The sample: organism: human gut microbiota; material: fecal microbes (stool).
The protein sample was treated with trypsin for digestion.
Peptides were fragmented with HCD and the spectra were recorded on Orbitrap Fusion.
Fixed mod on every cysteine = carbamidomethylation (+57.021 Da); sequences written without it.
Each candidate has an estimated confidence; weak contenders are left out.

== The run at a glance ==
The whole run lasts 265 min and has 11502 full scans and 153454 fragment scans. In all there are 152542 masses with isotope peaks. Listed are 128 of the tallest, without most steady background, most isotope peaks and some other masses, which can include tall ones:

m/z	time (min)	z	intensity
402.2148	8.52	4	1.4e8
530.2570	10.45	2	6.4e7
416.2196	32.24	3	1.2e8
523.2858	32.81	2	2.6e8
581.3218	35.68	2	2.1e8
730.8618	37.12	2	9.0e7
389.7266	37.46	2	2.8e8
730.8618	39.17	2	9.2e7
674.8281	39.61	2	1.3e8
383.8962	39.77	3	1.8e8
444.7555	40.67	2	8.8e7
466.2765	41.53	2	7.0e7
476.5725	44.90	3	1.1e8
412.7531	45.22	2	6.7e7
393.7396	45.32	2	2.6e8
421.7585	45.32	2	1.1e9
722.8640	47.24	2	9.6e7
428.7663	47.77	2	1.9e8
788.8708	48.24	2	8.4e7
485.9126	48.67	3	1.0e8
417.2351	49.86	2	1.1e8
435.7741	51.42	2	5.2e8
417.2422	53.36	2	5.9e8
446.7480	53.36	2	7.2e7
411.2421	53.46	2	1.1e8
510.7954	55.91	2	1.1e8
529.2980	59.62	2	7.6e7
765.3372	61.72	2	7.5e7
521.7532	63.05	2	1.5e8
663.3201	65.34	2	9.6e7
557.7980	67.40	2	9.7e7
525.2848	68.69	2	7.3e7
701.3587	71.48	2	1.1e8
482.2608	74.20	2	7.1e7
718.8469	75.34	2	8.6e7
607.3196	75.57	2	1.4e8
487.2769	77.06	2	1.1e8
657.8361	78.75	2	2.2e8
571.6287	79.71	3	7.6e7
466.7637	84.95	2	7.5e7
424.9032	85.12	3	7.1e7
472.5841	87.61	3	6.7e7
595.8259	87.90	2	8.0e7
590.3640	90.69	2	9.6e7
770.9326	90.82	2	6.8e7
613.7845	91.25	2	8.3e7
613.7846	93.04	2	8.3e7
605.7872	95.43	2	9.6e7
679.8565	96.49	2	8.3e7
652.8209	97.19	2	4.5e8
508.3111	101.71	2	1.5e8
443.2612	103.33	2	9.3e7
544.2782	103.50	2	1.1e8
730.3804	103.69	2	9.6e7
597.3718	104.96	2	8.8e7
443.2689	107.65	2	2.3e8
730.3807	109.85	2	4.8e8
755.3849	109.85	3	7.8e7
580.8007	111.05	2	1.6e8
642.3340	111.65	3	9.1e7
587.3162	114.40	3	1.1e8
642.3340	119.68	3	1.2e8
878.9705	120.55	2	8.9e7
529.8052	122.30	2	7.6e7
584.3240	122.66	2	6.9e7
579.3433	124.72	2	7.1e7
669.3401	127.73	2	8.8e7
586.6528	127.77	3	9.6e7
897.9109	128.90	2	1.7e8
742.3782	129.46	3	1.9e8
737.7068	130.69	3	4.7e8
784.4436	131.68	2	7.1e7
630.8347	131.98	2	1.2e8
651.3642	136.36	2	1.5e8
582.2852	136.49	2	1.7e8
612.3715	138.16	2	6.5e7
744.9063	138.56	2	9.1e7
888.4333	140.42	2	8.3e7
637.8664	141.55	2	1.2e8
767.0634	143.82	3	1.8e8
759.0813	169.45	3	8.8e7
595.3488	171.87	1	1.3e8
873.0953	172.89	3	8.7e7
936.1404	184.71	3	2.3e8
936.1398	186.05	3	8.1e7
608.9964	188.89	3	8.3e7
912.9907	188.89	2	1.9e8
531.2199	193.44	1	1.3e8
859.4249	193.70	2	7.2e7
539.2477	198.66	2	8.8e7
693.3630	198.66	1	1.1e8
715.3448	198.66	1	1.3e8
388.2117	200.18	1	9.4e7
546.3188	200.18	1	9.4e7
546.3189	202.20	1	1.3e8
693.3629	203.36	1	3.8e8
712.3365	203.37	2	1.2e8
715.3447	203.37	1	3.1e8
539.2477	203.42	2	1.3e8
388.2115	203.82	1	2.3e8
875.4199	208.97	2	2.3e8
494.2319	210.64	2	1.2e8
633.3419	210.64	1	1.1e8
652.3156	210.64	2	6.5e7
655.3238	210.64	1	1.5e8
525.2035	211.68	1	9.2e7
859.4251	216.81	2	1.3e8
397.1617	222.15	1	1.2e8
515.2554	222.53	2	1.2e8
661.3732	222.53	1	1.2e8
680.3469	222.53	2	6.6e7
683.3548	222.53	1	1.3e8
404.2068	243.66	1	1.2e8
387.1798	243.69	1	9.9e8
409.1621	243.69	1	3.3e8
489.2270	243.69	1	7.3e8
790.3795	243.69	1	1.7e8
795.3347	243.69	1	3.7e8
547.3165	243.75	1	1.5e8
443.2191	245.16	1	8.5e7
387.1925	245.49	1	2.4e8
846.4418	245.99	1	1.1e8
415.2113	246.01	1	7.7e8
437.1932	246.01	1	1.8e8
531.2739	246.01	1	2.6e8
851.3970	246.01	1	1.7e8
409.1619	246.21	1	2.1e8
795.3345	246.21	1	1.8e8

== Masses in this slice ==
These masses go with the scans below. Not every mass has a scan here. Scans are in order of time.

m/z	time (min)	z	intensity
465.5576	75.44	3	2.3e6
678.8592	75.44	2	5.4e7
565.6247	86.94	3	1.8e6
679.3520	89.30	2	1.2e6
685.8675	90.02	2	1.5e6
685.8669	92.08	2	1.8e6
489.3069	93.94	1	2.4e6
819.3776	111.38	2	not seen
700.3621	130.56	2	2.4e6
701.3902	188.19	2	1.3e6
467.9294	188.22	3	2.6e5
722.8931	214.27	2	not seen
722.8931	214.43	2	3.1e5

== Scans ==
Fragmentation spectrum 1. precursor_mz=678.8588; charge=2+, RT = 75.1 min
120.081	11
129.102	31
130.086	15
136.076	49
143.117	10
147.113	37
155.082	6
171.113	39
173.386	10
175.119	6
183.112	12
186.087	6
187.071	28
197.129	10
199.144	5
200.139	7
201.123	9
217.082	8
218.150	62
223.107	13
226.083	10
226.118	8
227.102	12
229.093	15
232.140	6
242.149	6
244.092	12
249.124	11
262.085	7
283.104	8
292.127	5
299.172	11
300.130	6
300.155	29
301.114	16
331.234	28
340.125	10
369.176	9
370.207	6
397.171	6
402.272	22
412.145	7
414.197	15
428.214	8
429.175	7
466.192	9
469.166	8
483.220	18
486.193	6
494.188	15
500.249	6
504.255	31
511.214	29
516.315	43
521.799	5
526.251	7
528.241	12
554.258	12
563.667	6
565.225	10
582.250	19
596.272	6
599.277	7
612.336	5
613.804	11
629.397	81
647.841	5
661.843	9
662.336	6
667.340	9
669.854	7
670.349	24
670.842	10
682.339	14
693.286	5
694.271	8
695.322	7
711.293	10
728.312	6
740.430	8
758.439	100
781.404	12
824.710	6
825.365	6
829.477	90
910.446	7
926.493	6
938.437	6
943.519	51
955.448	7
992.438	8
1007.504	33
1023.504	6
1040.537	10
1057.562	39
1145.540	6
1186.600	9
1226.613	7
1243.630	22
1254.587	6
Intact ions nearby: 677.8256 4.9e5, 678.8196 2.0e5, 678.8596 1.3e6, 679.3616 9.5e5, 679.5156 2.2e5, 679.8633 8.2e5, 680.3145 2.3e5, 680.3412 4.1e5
ID: LGENNAELNALAK (0.99)
Annotation: 147.113 is y1+ | 218.150 is y2+ | 331.234 is y3+ | 402.272 is y4+ | 516.315 is y5+ | 629.397 is y6+ | 758.439 is y7+ | 829.477 is y8+ | 943.519 is y9+ | 1057.562 is y10+ | 1186.600 is y11+ | 1243.630 is y12+ | 171.113 is b2+ | 300.155 is b3+ | 414.197 is b4+ | 528.241 is b5+ | 599.277 is b6+ | 955.448 is b9+ | 129.102 is y1-H2O+ | 130.086 is y1-NH3+ | 200.139 is y2-H2O+ | 201.123 is y2-NH3+ | 740.430 is y7-H2O+ | 926.493 is y9-NH3+ | 1040.537 is y10-NH3+ | 613.804 is y12-NH3++ | 397.171 is b4-NH3+ | 511.214 is b5-NH3+ | 582.250 is b6-NH3+ | 711.293 is b7-NH3+ | 143.117 is a2+ | 500.249 is a5+ | 669.854 is parent-H2O++ | 670.349 is parent-NH3++ | 186.087 is int. NA | 187.071 is int. GE | 226.083 is int. EN-H2O | 229.093 is int. NN | 244.092 is int. EN | 283.104 is int. GEN-H2O | 299.172 is int. LNA | 300.130 is int. NNA | 301.114 is int. GEN | 370.207 is int. NALA | 428.214 is int. NAEL | 429.175 is int. ENNA

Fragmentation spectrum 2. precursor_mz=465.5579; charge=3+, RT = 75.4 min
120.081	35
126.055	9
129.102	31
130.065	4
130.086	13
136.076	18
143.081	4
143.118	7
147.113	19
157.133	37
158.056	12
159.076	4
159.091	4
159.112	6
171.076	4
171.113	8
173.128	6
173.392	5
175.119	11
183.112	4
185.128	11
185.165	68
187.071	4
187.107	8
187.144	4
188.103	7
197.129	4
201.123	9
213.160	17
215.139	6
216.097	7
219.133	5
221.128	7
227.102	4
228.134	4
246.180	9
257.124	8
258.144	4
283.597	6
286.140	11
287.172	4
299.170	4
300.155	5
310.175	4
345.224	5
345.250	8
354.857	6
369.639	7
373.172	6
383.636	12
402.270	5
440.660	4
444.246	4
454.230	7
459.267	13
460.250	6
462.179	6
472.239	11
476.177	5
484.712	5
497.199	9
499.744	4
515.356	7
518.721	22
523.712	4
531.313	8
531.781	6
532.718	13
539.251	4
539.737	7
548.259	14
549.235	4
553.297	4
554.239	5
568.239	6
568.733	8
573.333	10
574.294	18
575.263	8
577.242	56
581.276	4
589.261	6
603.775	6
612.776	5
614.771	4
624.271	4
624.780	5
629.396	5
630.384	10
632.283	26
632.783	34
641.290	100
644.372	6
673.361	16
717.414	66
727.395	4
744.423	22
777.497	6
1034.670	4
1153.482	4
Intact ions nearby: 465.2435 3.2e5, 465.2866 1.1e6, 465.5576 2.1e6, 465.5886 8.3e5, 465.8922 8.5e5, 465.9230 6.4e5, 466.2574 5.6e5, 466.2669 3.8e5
Against scan 1, the neutral mass is about 37.95 Da heavier. Recurring here: scan 1's b2+, b3+, y1+, y4+ and y6+.
ID: LGENNAELNALAK + a calcium ion in place of two protons (+37.947 Da) (site open) (0.90)
Annotation: 147.113 is y1+ | 402.270 is y4+ | 629.396 is y6+ | 548.259 is y10++ | 612.776 is y11++ | 641.290 is y12++ | 171.113 is b2+ | 300.155 is b3+ | 129.102 is y1-H2O+ | 130.086 is y1-NH3+ | 201.123 is y2-NH3+ | 539.251 is y10-H2O++ | 603.775 is y11-H2O++ | 632.283 is y12-H2O++ | 143.118 is a2+ | 299.170 is int. LNA | 632.783 is y12-H2O++ 13C

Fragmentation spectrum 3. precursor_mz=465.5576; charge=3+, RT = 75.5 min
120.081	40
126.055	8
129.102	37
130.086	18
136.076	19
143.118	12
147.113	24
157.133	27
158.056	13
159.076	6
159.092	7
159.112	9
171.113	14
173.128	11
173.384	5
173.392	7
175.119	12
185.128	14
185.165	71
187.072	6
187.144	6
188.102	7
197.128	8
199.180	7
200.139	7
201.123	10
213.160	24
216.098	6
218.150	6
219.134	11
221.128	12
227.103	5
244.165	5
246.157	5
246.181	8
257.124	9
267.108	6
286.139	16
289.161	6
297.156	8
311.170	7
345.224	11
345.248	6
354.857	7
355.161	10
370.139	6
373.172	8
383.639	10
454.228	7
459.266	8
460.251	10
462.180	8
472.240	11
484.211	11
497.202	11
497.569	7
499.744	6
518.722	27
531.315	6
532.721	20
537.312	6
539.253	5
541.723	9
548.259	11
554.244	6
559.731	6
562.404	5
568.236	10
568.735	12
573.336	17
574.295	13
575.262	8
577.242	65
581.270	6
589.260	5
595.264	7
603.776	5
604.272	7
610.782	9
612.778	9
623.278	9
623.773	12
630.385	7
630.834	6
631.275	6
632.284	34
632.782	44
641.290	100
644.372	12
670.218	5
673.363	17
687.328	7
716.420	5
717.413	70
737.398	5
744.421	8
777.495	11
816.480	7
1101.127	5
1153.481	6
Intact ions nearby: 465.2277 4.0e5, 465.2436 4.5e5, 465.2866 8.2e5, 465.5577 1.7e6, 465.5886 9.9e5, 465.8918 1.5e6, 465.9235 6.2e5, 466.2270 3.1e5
ID: LGENNAELNALAK plus a calcium ion in place of two protons (+37.947 Da), site not determined (0.40)
Annotation: 147.113 is y1+ | 218.150 is y2+ | 548.259 is y10++ | 612.778 is y11++ | 641.290 is y12++ | 171.113 is b2+ | 129.102 is y1-H2O+ | 130.086 is y1-NH3+ | 200.139 is y2-H2O+ | 201.123 is y2-NH3+ | 539.253 is y10-H2O++ | 603.776 is y11-H2O++ | 604.272 is y11-NH3++ | 632.284 is y12-H2O++ | 632.782 is y12-NH3++ | 581.270 is b6-H2O+ | 143.118 is a2+

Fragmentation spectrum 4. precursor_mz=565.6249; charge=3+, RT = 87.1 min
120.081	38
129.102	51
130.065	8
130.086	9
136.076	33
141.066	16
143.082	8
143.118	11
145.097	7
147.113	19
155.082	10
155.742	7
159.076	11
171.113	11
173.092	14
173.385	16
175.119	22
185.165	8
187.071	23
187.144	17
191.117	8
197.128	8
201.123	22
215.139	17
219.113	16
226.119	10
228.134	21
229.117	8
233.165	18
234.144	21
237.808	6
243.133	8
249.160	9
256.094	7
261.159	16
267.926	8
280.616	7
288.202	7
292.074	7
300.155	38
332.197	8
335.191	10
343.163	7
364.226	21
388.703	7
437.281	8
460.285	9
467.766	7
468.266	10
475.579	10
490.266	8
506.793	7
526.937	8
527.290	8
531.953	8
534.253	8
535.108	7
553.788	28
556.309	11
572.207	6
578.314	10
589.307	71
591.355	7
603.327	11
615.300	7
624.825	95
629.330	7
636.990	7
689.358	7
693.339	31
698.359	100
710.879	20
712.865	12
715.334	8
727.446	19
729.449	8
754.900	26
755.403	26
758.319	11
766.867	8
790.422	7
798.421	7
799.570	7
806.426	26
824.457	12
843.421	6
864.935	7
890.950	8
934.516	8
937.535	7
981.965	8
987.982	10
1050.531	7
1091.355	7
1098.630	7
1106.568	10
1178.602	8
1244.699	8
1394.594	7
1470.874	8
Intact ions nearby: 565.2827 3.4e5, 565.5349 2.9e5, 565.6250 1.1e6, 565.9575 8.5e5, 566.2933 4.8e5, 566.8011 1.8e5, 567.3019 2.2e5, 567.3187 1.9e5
ID: ADIFAAGDKIDATATSK (0.99)
Annotation: 147.113 is y1+ | 234.144 is y2+ | 335.191 is y3+ | 578.314 is y6+ | 693.339 is y7+ | 806.426 is y8+ | 934.516 is y9+ | 467.766 is y9++ | 1106.568 is y11+ | 553.788 is y11++ | 624.825 is y13++ | 698.359 is y14++ | 754.900 is y15++ | 187.071 is b2+ | 300.155 is b3+ | 129.102 is y1-H2O+ | 130.086 is y1-NH3+ | 689.358 is y14-H2O++ | 159.076 is a2+ | 143.082 is int. AA | 145.097 is int. AT-CO | 155.082 is int. AT-H2O | 173.092 is int. AT | 191.117 is int. FA-CO | 201.123 is int. DI-CO | 219.113 is int. FA | 229.117 is int. DI | 233.165 is int. IF-CO | 261.159 is int. IF | 332.197 is int. IFA | 120.081 is immonium F | 755.403 is y15++ 13C

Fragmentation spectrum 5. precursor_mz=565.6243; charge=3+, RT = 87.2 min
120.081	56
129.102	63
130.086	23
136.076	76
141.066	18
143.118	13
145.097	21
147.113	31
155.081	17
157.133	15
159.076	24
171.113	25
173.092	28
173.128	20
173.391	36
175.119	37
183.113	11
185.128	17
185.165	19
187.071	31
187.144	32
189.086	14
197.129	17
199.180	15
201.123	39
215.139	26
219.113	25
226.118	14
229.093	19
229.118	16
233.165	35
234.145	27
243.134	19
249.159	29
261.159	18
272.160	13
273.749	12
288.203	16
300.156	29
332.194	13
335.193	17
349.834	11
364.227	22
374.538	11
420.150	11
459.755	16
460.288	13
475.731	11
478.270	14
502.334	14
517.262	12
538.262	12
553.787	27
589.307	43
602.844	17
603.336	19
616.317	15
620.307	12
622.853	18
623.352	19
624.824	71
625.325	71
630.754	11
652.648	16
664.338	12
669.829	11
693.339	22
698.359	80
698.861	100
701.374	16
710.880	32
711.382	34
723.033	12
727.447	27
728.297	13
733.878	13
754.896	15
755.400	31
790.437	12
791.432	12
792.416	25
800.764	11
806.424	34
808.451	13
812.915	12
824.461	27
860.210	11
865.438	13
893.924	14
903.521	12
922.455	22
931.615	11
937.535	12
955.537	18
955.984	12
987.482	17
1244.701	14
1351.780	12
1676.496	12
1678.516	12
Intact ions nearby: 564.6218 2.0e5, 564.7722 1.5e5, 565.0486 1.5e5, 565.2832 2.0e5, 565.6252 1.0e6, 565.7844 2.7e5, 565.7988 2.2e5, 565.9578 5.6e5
Same precursor as scan 4 and at about the same time. The peaks in common include that scan's y2+, y3+, y7+, y8+, y11++, y13++, y14++ and y15++.
ID: ADIFAAGDKIDATATSK (0.99)
Annotation: 147.113 is y1+ | 234.145 is y2+ | 335.193 is y3+ | 693.339 is y7+ | 806.424 is y8+ | 553.787 is y11++ | 624.824 is y13++ | 698.359 is y14++ | 754.896 is y15++ | 187.071 is b2+ | 300.156 is b3+ | 129.102 is y1-H2O+ | 130.086 is y1-NH3+ | 616.317 is y13-NH3++ | 159.076 is a2+ | 272.160 is a3+ | 332.194 is int. IFA | 120.081 is immonium F | 625.325 is y13++ 13C | 698.861 is y14++ 13C

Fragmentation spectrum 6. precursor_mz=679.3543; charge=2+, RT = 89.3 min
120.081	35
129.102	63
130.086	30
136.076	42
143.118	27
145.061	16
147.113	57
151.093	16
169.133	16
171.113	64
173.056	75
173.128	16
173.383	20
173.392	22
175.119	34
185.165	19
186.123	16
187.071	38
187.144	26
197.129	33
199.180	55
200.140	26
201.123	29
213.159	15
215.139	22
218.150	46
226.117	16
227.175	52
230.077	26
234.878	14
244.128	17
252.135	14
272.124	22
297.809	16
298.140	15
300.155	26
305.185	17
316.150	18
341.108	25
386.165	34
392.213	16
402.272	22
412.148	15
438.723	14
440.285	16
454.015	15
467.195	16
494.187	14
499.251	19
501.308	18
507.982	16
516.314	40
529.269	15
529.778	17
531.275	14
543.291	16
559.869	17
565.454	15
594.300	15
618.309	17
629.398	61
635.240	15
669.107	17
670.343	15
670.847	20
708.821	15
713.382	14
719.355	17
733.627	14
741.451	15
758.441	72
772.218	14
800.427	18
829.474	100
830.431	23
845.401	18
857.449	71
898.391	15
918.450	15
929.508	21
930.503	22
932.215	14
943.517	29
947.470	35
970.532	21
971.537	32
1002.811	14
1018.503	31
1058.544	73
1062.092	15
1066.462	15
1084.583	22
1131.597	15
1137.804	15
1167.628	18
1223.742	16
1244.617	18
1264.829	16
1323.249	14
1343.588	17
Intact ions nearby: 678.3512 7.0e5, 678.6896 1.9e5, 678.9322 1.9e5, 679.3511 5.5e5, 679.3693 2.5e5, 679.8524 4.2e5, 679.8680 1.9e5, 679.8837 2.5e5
Relative to scan 1, the neutral mass is about 0.99 Da heavier. The peaks in common include scan 1's y1+, y2+, y4+, y5+, y6+, y7+, y8+ and y9+. Shifted by that mass: scan 1's y10+ to 1058.544, y12+ to 1244.617.
ID: LGEN[Deamidated]NAELNALAK (0.90); else LGENN[Deamidated]AELNALAK (0.05)
These differ only in where the modification sits.
Annotation under the best match: 147.113 is y1+ | 218.150 is y2+ | 402.272 is y4+ | 516.314 is y5+ | 629.398 is y6+ | 758.441 is y7+ | 829.474 is y8+ | 943.517 is y9+ | 1058.544 is y10+ | 529.778 is y10++ | 594.300 is y11++ | 1244.617 is y12+ | 171.113 is b2+ | 300.155 is b3+ | 129.102 is y1-H2O+ | 130.086 is y1-NH3+ | 200.140 is y2-H2O+ | 201.123 is y2-NH3+ | 143.118 is a2+ | 670.343 is parent-H2O++ | 670.847 is parent-H2O++ 13C

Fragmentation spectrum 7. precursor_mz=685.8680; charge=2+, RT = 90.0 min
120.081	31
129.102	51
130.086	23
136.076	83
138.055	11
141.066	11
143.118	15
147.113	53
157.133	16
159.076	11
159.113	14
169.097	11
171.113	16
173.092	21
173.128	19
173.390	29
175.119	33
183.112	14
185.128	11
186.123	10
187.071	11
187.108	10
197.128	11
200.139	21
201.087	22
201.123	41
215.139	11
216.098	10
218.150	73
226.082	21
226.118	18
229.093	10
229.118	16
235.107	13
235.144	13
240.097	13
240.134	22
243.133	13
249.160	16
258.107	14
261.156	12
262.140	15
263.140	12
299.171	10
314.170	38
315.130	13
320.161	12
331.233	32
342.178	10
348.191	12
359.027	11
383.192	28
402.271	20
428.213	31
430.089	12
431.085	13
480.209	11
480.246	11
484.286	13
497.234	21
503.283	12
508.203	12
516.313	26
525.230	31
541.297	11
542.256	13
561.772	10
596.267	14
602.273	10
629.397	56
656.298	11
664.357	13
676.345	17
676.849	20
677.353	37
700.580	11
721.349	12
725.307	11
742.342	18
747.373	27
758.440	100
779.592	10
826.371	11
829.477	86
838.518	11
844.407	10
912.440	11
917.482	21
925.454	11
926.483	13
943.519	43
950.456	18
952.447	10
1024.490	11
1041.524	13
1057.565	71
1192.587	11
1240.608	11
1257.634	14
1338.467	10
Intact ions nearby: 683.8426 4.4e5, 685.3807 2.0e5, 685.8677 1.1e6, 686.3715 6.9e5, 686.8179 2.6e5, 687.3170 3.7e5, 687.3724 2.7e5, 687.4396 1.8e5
Compared with scan 1, the neutral mass is about 14.02 Da heavier. Recurring here: that scan's y3+, y4+, y5+, y6+, y7+, y8+, y9+ and y10+. Shifted by that mass: scan 1's b3+ to 314.170, b4+ to 428.213, b5+ to 542.256, y12+ to 1257.634.
ID: LGE[Methyl]NNAELNALAK (0.90)
Annotation: 147.113 is y1+ | 218.150 is y2+ | 331.233 is y3+ | 402.271 is y4+ | 516.313 is y5+ | 629.397 is y6+ | 758.440 is y7+ | 829.477 is y8+ | 943.519 is y9+ | 1057.565 is y10+ | 1257.634 is y12+ | 171.113 is b2+ | 314.170 is b3+ | 428.213 is b4+ | 542.256 is b5+ | 742.342 is b7+ | 129.102 is y1-H2O+ | 130.086 is y1-NH3+ | 200.139 is y2-H2O+ | 201.123 is y2-NH3+ | 1240.608 is y12-NH3+ | 525.230 is b5-NH3+ | 596.267 is b6-NH3+ | 725.307 is b7-NH3+ | 143.118 is a2+ | 677.353 is parent-NH3++ | 157.133 is int. AL-CO | 173.092 is int. GE[Methyl]-CO | 185.128 is int. AL | 201.087 is int. GE[Methyl] | 215.139 is int. EL-CO | 229.093 is int. NN | 240.097 is int. E[Methyl]N-H2O | 243.133 is int. EL | 258.107 is int. E[Methyl]N | 299.171 is int. LNA | 315.130 is int. GE[Methyl]N

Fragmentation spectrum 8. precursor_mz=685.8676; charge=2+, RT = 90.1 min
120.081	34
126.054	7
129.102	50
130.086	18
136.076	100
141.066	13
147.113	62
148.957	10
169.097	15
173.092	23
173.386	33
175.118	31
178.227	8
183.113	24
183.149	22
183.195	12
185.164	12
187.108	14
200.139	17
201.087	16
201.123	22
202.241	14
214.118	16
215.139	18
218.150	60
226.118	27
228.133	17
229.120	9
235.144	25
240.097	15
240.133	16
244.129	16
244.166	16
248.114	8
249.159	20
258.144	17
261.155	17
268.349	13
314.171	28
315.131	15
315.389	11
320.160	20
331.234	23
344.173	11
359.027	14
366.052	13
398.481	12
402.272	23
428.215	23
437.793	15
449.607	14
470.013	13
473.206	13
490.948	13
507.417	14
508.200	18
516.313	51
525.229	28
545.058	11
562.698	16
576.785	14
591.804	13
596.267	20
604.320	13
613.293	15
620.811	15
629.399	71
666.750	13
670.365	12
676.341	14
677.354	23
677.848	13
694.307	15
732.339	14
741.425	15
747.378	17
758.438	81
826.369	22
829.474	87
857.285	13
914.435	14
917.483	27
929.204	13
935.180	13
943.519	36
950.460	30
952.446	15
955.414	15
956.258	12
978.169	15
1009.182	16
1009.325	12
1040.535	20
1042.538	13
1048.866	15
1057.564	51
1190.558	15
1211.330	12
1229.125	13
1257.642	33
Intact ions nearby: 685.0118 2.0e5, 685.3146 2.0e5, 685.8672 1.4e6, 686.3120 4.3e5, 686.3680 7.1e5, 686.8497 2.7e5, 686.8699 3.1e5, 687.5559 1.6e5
Same precursor as scan 7 and at about the same time. Shared peaks include scan 7's y4+, y5+, y6+, y7+, y8+, y9+, y10+ and y12+.
ID: LGE[Methyl]NNAELNALAK (0.90)
Annotation: 147.113 is y1+ | 218.150 is y2+ | 331.234 is y3+ | 402.272 is y4+ | 516.313 is y5+ | 629.399 is y6+ | 758.438 is y7+ | 829.474 is y8+ | 943.519 is y9+ | 1057.564 is y10+ | 1257.642 is y12+ | 314.171 is b3+ | 428.215 is b4+ | 613.293 is b6+ | 129.102 is y1-H2O+ | 130.086 is y1-NH3+ | 200.139 is y2-H2O+ | 201.123 is y2-NH3+ | 1040.535 is y10-NH3+ | 591.804 is y11-H2O++ | 620.811 is y12-NH3++ | 525.229 is b5-NH3+ | 596.267 is b6-NH3+ | 952.446 is b9-NH3+ | 677.354 is parent-NH3++ | 315.131 is int. GE[Methyl]N

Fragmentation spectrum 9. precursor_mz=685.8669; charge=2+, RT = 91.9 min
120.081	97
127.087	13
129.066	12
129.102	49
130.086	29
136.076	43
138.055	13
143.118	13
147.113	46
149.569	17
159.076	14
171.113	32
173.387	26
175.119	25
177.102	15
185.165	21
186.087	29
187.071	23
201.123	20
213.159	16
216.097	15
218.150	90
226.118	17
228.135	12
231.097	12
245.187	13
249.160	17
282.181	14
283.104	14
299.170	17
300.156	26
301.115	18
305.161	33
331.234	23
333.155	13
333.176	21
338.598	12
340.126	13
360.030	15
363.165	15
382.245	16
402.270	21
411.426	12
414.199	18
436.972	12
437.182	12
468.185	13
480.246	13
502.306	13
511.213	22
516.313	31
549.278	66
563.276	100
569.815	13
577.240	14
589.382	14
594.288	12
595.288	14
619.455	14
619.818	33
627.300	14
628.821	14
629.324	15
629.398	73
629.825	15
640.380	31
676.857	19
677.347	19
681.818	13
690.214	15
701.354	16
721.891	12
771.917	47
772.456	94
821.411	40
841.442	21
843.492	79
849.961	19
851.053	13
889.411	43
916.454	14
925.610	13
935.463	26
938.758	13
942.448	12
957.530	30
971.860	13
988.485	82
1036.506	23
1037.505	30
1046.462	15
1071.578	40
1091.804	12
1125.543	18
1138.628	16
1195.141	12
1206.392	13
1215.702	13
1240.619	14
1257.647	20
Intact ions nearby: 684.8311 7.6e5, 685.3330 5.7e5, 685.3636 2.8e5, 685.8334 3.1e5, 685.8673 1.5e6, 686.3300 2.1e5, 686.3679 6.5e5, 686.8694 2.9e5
The same precursor as scan 8, but 2 min later. A modification may sit on another residue here, which would move the fragments between the two sites. Shared peaks include scan 8's y1+, y2+, y3+, y4+, y5+, y6+ and y12+.
ID: LGENNAE[Methyl]LNALAK (0.90)
Annotation: 147.113 is y1+ | 218.150 is y2+ | 331.234 is y3+ | 402.270 is y4+ | 516.313 is y5+ | 629.398 is y6+ | 772.456 is y7+ | 843.492 is y8+ | 957.530 is y9+ | 1071.578 is y10+ | 1257.647 is y12+ | 629.324 is y12++ | 171.113 is b2+ | 300.156 is b3+ | 414.199 is b4+ | 129.102 is y1-H2O+ | 130.086 is y1-NH3+ | 201.123 is y2-NH3+ | 1240.619 is y12-NH3+ | 511.213 is b5-NH3+ | 143.118 is a2+ | 676.857 is parent-H2O++ | 677.347 is parent-NH3++ | 283.104 is int. GEN-H2O | 299.170 is int. LNA | 301.115 is int. GEN | 629.825 is y12++ 13C

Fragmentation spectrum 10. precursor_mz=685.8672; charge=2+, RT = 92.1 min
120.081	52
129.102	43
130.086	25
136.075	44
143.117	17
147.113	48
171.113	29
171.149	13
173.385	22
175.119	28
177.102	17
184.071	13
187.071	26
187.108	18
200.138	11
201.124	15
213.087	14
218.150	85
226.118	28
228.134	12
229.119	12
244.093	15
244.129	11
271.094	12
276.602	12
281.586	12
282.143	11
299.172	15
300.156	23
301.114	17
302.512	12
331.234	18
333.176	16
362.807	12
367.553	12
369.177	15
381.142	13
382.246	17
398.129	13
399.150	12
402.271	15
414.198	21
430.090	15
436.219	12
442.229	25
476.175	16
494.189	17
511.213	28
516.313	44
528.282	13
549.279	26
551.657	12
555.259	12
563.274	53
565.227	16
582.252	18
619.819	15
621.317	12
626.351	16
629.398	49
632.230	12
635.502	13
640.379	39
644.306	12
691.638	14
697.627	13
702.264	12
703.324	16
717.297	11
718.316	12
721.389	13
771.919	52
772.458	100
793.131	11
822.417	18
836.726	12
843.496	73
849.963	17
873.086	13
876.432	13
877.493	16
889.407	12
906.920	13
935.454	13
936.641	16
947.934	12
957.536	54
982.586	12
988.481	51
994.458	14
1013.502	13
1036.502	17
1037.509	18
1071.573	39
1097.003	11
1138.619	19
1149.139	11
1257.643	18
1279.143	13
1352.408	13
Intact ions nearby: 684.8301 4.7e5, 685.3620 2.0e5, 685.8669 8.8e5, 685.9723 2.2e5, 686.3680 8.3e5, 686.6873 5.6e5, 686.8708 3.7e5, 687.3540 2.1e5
The same precursor as scan 9 and at about the same time. The peaks in common include scan 9's y4+, y5+, y6+, y7+, y8+, y9+, y10+ and y12+.
ID: LGENNAE[Methyl]LNALAK (0.90)
Annotation: 147.113 is y1+ | 218.150 is y2+ | 331.234 is y3+ | 402.271 is y4+ | 516.313 is y5+ | 629.398 is y6+ | 772.458 is y7+ | 843.496 is y8+ | 957.536 is y9+ | 1071.573 is y10+ | 1257.643 is y12+ | 171.113 is b2+ | 300.156 is b3+ | 414.198 is b4+ | 129.102 is y1-H2O+ | 130.086 is y1-NH3+ | 200.138 is y2-H2O+ | 201.124 is y2-NH3+ | 282.143 is b3-H2O+ | 511.213 is b5-NH3+ | 582.252 is b6-NH3+ | 143.117 is a2+ | 299.172 is int. LNA | 301.114 is int. GEN | 442.229 is int. NAE[Methyl]L

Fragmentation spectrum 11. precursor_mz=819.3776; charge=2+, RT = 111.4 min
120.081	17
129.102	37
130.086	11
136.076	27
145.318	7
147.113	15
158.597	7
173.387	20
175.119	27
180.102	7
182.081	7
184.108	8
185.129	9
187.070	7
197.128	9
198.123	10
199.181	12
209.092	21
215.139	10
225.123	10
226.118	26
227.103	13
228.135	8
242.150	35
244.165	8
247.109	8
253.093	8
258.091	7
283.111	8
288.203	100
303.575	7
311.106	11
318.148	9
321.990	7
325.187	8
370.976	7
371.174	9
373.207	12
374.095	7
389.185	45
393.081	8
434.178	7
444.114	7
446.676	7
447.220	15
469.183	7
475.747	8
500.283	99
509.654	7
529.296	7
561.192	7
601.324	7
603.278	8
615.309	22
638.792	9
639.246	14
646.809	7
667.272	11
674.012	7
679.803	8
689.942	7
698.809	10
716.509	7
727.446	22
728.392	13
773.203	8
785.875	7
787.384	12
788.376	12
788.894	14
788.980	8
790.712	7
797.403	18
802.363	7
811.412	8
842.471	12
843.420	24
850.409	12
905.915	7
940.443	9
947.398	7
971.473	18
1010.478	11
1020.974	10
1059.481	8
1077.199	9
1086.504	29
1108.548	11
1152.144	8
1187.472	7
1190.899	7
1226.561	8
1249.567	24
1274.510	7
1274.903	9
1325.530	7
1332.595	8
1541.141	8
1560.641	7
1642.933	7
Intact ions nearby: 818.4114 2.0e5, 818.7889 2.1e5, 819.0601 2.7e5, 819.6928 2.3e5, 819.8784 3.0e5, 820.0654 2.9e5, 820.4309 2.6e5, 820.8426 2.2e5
ID: AGIM[Oxidation]YDENLDPDIR (0.99)
Annotation: 175.119 is y1+ | 288.203 is y2+ | 500.283 is y4+ | 615.309 is y5+ | 728.392 is y6+ | 971.473 is y8+ | 1086.504 is y9+ | 1249.567 is y10+ | 698.809 is y11++ | 242.150 is b3+ | 389.185 is b4+ | 667.272 is b6+ | 325.187 is b4-CH4SO+ | 371.174 is b4-H2O+ | 603.278 is b6-CH4SO+ | 318.148 is int. GIM[Oxidation] | 136.076 is immonium Y

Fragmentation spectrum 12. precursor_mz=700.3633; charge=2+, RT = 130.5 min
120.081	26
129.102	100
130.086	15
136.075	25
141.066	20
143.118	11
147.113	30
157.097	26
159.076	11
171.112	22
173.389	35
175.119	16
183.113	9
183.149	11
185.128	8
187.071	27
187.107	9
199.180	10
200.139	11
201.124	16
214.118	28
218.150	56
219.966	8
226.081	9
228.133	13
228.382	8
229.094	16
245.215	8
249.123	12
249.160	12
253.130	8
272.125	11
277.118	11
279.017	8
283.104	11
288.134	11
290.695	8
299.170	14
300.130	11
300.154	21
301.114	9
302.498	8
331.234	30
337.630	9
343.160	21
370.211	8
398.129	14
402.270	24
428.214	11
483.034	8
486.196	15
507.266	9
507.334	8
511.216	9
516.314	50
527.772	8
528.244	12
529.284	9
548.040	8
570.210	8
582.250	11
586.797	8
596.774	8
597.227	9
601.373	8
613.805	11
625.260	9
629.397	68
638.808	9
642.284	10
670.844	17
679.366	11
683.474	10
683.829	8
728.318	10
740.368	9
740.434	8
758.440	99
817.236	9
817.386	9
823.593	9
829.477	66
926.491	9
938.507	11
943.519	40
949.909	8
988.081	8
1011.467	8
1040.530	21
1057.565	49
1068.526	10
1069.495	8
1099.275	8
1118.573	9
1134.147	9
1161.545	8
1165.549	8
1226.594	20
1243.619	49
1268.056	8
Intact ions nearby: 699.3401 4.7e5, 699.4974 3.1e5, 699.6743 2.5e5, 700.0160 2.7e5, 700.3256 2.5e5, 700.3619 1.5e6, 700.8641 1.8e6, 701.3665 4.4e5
Against scan 1, the neutral mass is about 43.01 Da heavier. Shared peaks include scan 1's y4+, y5+, y6+, y7+, y8+, y9+, y10+ and y12+. Shifted by that mass: that scan's b2+ to 214.118, b3+ to 343.160, b6+ to 642.284.
ID: [Carbamyl]-LGENNAELNALAK (0.90)
Annotation: 147.113 is y1+ | 218.150 is y2+ | 331.234 is y3+ | 402.270 is y4+ | 516.314 is y5+ | 629.397 is y6+ | 758.440 is y7+ | 829.477 is y8+ | 943.519 is y9+ | 1057.565 is y10+ | 529.284 is y10++ | 1243.619 is y12+ | 157.097 is b1+ | 214.118 is b2+ | 343.160 is b3+ | 642.284 is b6+ | 1069.495 is b10+ | 130.086 is y1-NH3+ | 200.139 is y2-H2O+ | 201.124 is y2-NH3+ | 740.434 is y7-H2O+ | 926.491 is y9-NH3+ | 1040.530 is y10-NH3+ | 1226.594 is y12-NH3+ | 613.805 is y12-NH3++ | 625.260 is b6-NH3+ | 1165.549 is b11-NH3+ | 129.102 is a1+ | 159.076 is int. GE-CO | 185.128 is int. AL | 187.071 is int. GE | 228.133 is int. LN | 229.094 is int. NN | 283.104 is int. GEN-H2O | 299.170 is int. LNA | 300.130 is int. NNA | 301.114 is int. GEN | 370.211 is int. NALA | 428.214 is int. NAEL

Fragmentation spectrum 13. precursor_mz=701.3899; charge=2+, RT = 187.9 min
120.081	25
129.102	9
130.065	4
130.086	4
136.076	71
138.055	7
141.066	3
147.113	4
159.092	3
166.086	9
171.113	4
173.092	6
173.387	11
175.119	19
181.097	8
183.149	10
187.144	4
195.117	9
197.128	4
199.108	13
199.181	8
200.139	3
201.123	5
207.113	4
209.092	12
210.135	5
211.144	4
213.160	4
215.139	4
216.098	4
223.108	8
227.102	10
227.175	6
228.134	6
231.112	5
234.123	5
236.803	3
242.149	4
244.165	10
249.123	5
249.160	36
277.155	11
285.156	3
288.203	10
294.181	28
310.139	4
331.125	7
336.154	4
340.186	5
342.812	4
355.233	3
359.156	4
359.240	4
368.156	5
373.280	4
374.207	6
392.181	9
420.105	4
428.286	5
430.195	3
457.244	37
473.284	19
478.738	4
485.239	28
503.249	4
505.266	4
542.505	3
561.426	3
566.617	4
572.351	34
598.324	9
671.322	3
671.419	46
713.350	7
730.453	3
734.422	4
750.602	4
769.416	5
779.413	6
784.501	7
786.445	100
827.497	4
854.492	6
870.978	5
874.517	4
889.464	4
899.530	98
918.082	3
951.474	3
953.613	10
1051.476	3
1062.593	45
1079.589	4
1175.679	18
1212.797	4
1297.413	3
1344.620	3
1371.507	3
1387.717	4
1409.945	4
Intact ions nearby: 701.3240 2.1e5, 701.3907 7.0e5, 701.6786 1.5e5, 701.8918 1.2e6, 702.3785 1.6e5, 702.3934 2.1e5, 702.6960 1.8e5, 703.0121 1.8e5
ID: EPLYLDVVNALR (0.99)
Annotation: 175.119 is y1+ | 288.203 is y2+ | 359.240 is y3+ | 473.284 is y4+ | 572.351 is y5+ | 671.419 is y6+ | 786.445 is y7+ | 899.530 is y8+ | 1062.593 is y9+ | 1175.679 is y10+ | 227.102 is b2+ | 340.186 is b3+ | 503.249 is b4+ | 769.416 is y7-NH3+ | 209.092 is b2-H2O+ | 485.239 is b4-H2O+ | 598.324 is b5-H2O+ | 713.350 is b6-H2O+ | 199.108 is a2+ | 183.149 is int. PL-CO | 211.144 is int. PL | 249.160 is int. LY-CO | 277.155 is int. LY | 285.156 is int. VNA | 374.207 is int. PLY | 392.181 is int. YLD | 505.266 is int. LYLD | 136.076 is immonium Y

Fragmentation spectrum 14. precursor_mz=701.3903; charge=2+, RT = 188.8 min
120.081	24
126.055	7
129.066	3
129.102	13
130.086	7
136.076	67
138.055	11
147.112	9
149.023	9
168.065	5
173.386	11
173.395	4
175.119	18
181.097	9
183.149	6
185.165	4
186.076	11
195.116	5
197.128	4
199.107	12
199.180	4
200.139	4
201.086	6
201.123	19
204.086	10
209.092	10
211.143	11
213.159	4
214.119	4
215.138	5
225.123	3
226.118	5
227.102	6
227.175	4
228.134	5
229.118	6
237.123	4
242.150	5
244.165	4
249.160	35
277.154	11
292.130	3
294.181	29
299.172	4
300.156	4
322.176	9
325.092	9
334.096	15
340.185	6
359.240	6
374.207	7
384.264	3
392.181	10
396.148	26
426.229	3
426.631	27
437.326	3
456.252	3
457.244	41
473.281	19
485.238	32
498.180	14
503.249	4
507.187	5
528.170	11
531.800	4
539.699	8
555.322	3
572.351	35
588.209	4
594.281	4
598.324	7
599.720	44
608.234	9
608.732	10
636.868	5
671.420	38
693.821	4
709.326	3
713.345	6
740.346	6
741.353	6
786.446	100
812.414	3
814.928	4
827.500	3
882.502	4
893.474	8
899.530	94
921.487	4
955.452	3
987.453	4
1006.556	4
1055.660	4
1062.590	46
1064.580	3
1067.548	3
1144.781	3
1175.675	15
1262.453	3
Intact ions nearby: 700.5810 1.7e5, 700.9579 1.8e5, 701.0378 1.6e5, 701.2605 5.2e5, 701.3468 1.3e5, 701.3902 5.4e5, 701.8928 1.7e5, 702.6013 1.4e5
The same precursor as scan 13. Shared peaks include that scan's y3+, y4+, y5+, y6+, y7+, y8+, y9+ and y10+.
ID: EPLYLDVVNALR (0.99)
Annotation: 175.119 is y1+ | 359.240 is y3+ | 473.281 is y4+ | 572.351 is y5+ | 671.420 is y6+ | 786.446 is y7+ | 899.530 is y8+ | 1062.590 is y9+ | 531.800 is y9++ | 1175.675 is y10+ | 636.868 is y11++ | 227.102 is b2+ | 340.185 is b3+ | 503.249 is b4+ | 456.252 is y4-NH3+ | 555.322 is y5-NH3+ | 882.502 is y8-NH3+ | 209.092 is b2-H2O+ | 322.176 is b3-H2O+ | 485.238 is b4-H2O+ | 598.324 is b5-H2O+ | 713.345 is b6-H2O+ | 812.414 is b7-H2O+ | 199.107 is a2+ | 183.149 is int. PL-CO | 201.123 is int. LD-CO | 211.143 is int. PL | 214.119 is int. VN | 229.118 is int. LD | 249.160 is int. LY-CO | 277.154 is int. LY | 299.172 is int. NAL | 374.207 is int. PLY | 392.181 is int. YLD | 136.076 is immonium Y

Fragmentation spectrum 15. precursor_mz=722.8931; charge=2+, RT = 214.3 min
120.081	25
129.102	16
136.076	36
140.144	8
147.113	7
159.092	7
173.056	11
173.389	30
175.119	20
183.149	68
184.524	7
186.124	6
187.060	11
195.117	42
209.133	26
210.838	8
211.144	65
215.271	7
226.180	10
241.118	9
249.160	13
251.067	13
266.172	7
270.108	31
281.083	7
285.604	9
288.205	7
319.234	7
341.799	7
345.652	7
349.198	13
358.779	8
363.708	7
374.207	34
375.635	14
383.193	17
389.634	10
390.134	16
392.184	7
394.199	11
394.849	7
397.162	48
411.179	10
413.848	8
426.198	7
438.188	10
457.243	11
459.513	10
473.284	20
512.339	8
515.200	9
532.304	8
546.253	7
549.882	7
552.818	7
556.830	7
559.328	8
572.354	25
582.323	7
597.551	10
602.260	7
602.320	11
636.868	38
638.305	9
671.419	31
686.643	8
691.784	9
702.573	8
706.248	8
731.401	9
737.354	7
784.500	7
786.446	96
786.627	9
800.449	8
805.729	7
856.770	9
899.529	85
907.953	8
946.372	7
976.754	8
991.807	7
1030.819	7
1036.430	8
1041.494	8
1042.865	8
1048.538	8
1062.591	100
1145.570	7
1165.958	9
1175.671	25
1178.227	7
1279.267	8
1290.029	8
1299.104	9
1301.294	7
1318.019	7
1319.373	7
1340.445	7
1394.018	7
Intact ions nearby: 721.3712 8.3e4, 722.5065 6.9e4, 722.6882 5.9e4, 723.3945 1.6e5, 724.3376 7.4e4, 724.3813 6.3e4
Against scan 14, this peptide measures about 43.01 Da heavier. The peaks in common include scan 14's y4+, y5+, y6+, y7+, y8+, y9+, y10+ and y11++. Moved by the same mass: scan 14's b2+ to 270.108, b3+ to 383.193, b4+ to 546.253.
ID: [Carbamyl]-EPLYLDVVNALR (0.90)
Annotation: 175.119 is y1+ | 288.205 is y2+ | 473.284 is y4+ | 572.354 is y5+ | 671.419 is y6+ | 786.446 is y7+ | 899.529 is y8+ | 1062.591 is y9+ | 1175.671 is y10+ | 636.868 is y11++ | 173.056 is b1+ | 270.108 is b2+ | 383.193 is b3+ | 546.253 is b4+ | 374.207 is int. PLY | 392.184 is int. YLD | 602.320 is int. PLYLD | 136.076 is immonium Y

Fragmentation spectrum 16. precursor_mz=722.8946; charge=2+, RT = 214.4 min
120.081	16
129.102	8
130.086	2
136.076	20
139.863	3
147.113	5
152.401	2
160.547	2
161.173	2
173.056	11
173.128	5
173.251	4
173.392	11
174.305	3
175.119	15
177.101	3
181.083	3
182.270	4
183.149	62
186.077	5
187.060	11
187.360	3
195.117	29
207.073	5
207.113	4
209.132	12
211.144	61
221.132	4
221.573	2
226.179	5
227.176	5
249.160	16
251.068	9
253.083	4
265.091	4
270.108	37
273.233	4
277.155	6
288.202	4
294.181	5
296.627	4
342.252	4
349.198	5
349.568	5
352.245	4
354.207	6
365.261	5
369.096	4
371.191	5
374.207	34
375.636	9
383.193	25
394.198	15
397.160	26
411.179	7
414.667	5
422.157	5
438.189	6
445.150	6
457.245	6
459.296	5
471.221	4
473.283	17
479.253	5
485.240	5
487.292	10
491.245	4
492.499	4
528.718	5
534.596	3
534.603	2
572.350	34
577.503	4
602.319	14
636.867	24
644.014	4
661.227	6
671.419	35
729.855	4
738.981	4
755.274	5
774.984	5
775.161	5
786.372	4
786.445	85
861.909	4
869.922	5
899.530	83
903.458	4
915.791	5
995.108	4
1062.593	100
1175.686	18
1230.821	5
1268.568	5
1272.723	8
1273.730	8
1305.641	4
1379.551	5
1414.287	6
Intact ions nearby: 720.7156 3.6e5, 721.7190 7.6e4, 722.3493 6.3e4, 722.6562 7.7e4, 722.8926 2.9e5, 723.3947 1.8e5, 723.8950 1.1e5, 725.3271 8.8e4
Same precursor as scan 15 and at about the same time. Shared peaks include that scan's y4+, y5+, y6+, y7+, y8+, y9+, y10+ and y11++.
ID: [Carbamyl]-EPLYLDVVNALR (0.90)
Annotation: 175.119 is y1+ | 288.202 is y2+ | 473.283 is y4+ | 572.350 is y5+ | 671.419 is y6+ | 786.445 is y7+ | 899.530 is y8+ | 1062.593 is y9+ | 1175.686 is y10+ | 1272.723 is y11+ | 636.867 is y11++ | 173.056 is b1+ | 270.108 is b2+ | 383.193 is b3+ | 183.149 is int. PL-CO | 211.144 is int. PL | 249.160 is int. LY-CO | 277.155 is int. LY | 374.207 is int. PLY | 487.292 is int. PLYL | 602.319 is int. PLYLD | 136.076 is immonium Y | 1273.730 is y11+ 13C

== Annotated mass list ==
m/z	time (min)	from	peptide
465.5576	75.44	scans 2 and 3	LGENNAELNALAK plus a calcium ion in place of two protons (+37.947 Da), site not determined
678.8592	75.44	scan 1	LGENNAELNALAK
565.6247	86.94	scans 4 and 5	ADIFAAGDKIDATATSK
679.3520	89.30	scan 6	LGEN[Deamidated]NAELNALAK (site uncertain)
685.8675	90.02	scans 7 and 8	LGE[Methyl]NNAELNALAK
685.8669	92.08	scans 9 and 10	LGENNAE[Methyl]LNALAK
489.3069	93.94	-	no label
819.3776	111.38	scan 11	AGIM[Oxidation]YDENLDPDIR
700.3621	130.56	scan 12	[Carbamyl]-LGENNAELNALAK
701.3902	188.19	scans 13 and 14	EPLYLDVVNALR
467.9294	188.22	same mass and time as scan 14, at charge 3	EPLYLDVVNALR
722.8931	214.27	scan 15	[Carbamyl]-EPLYLDVVNALR
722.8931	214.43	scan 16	[Carbamyl]-EPLYLDVVNALR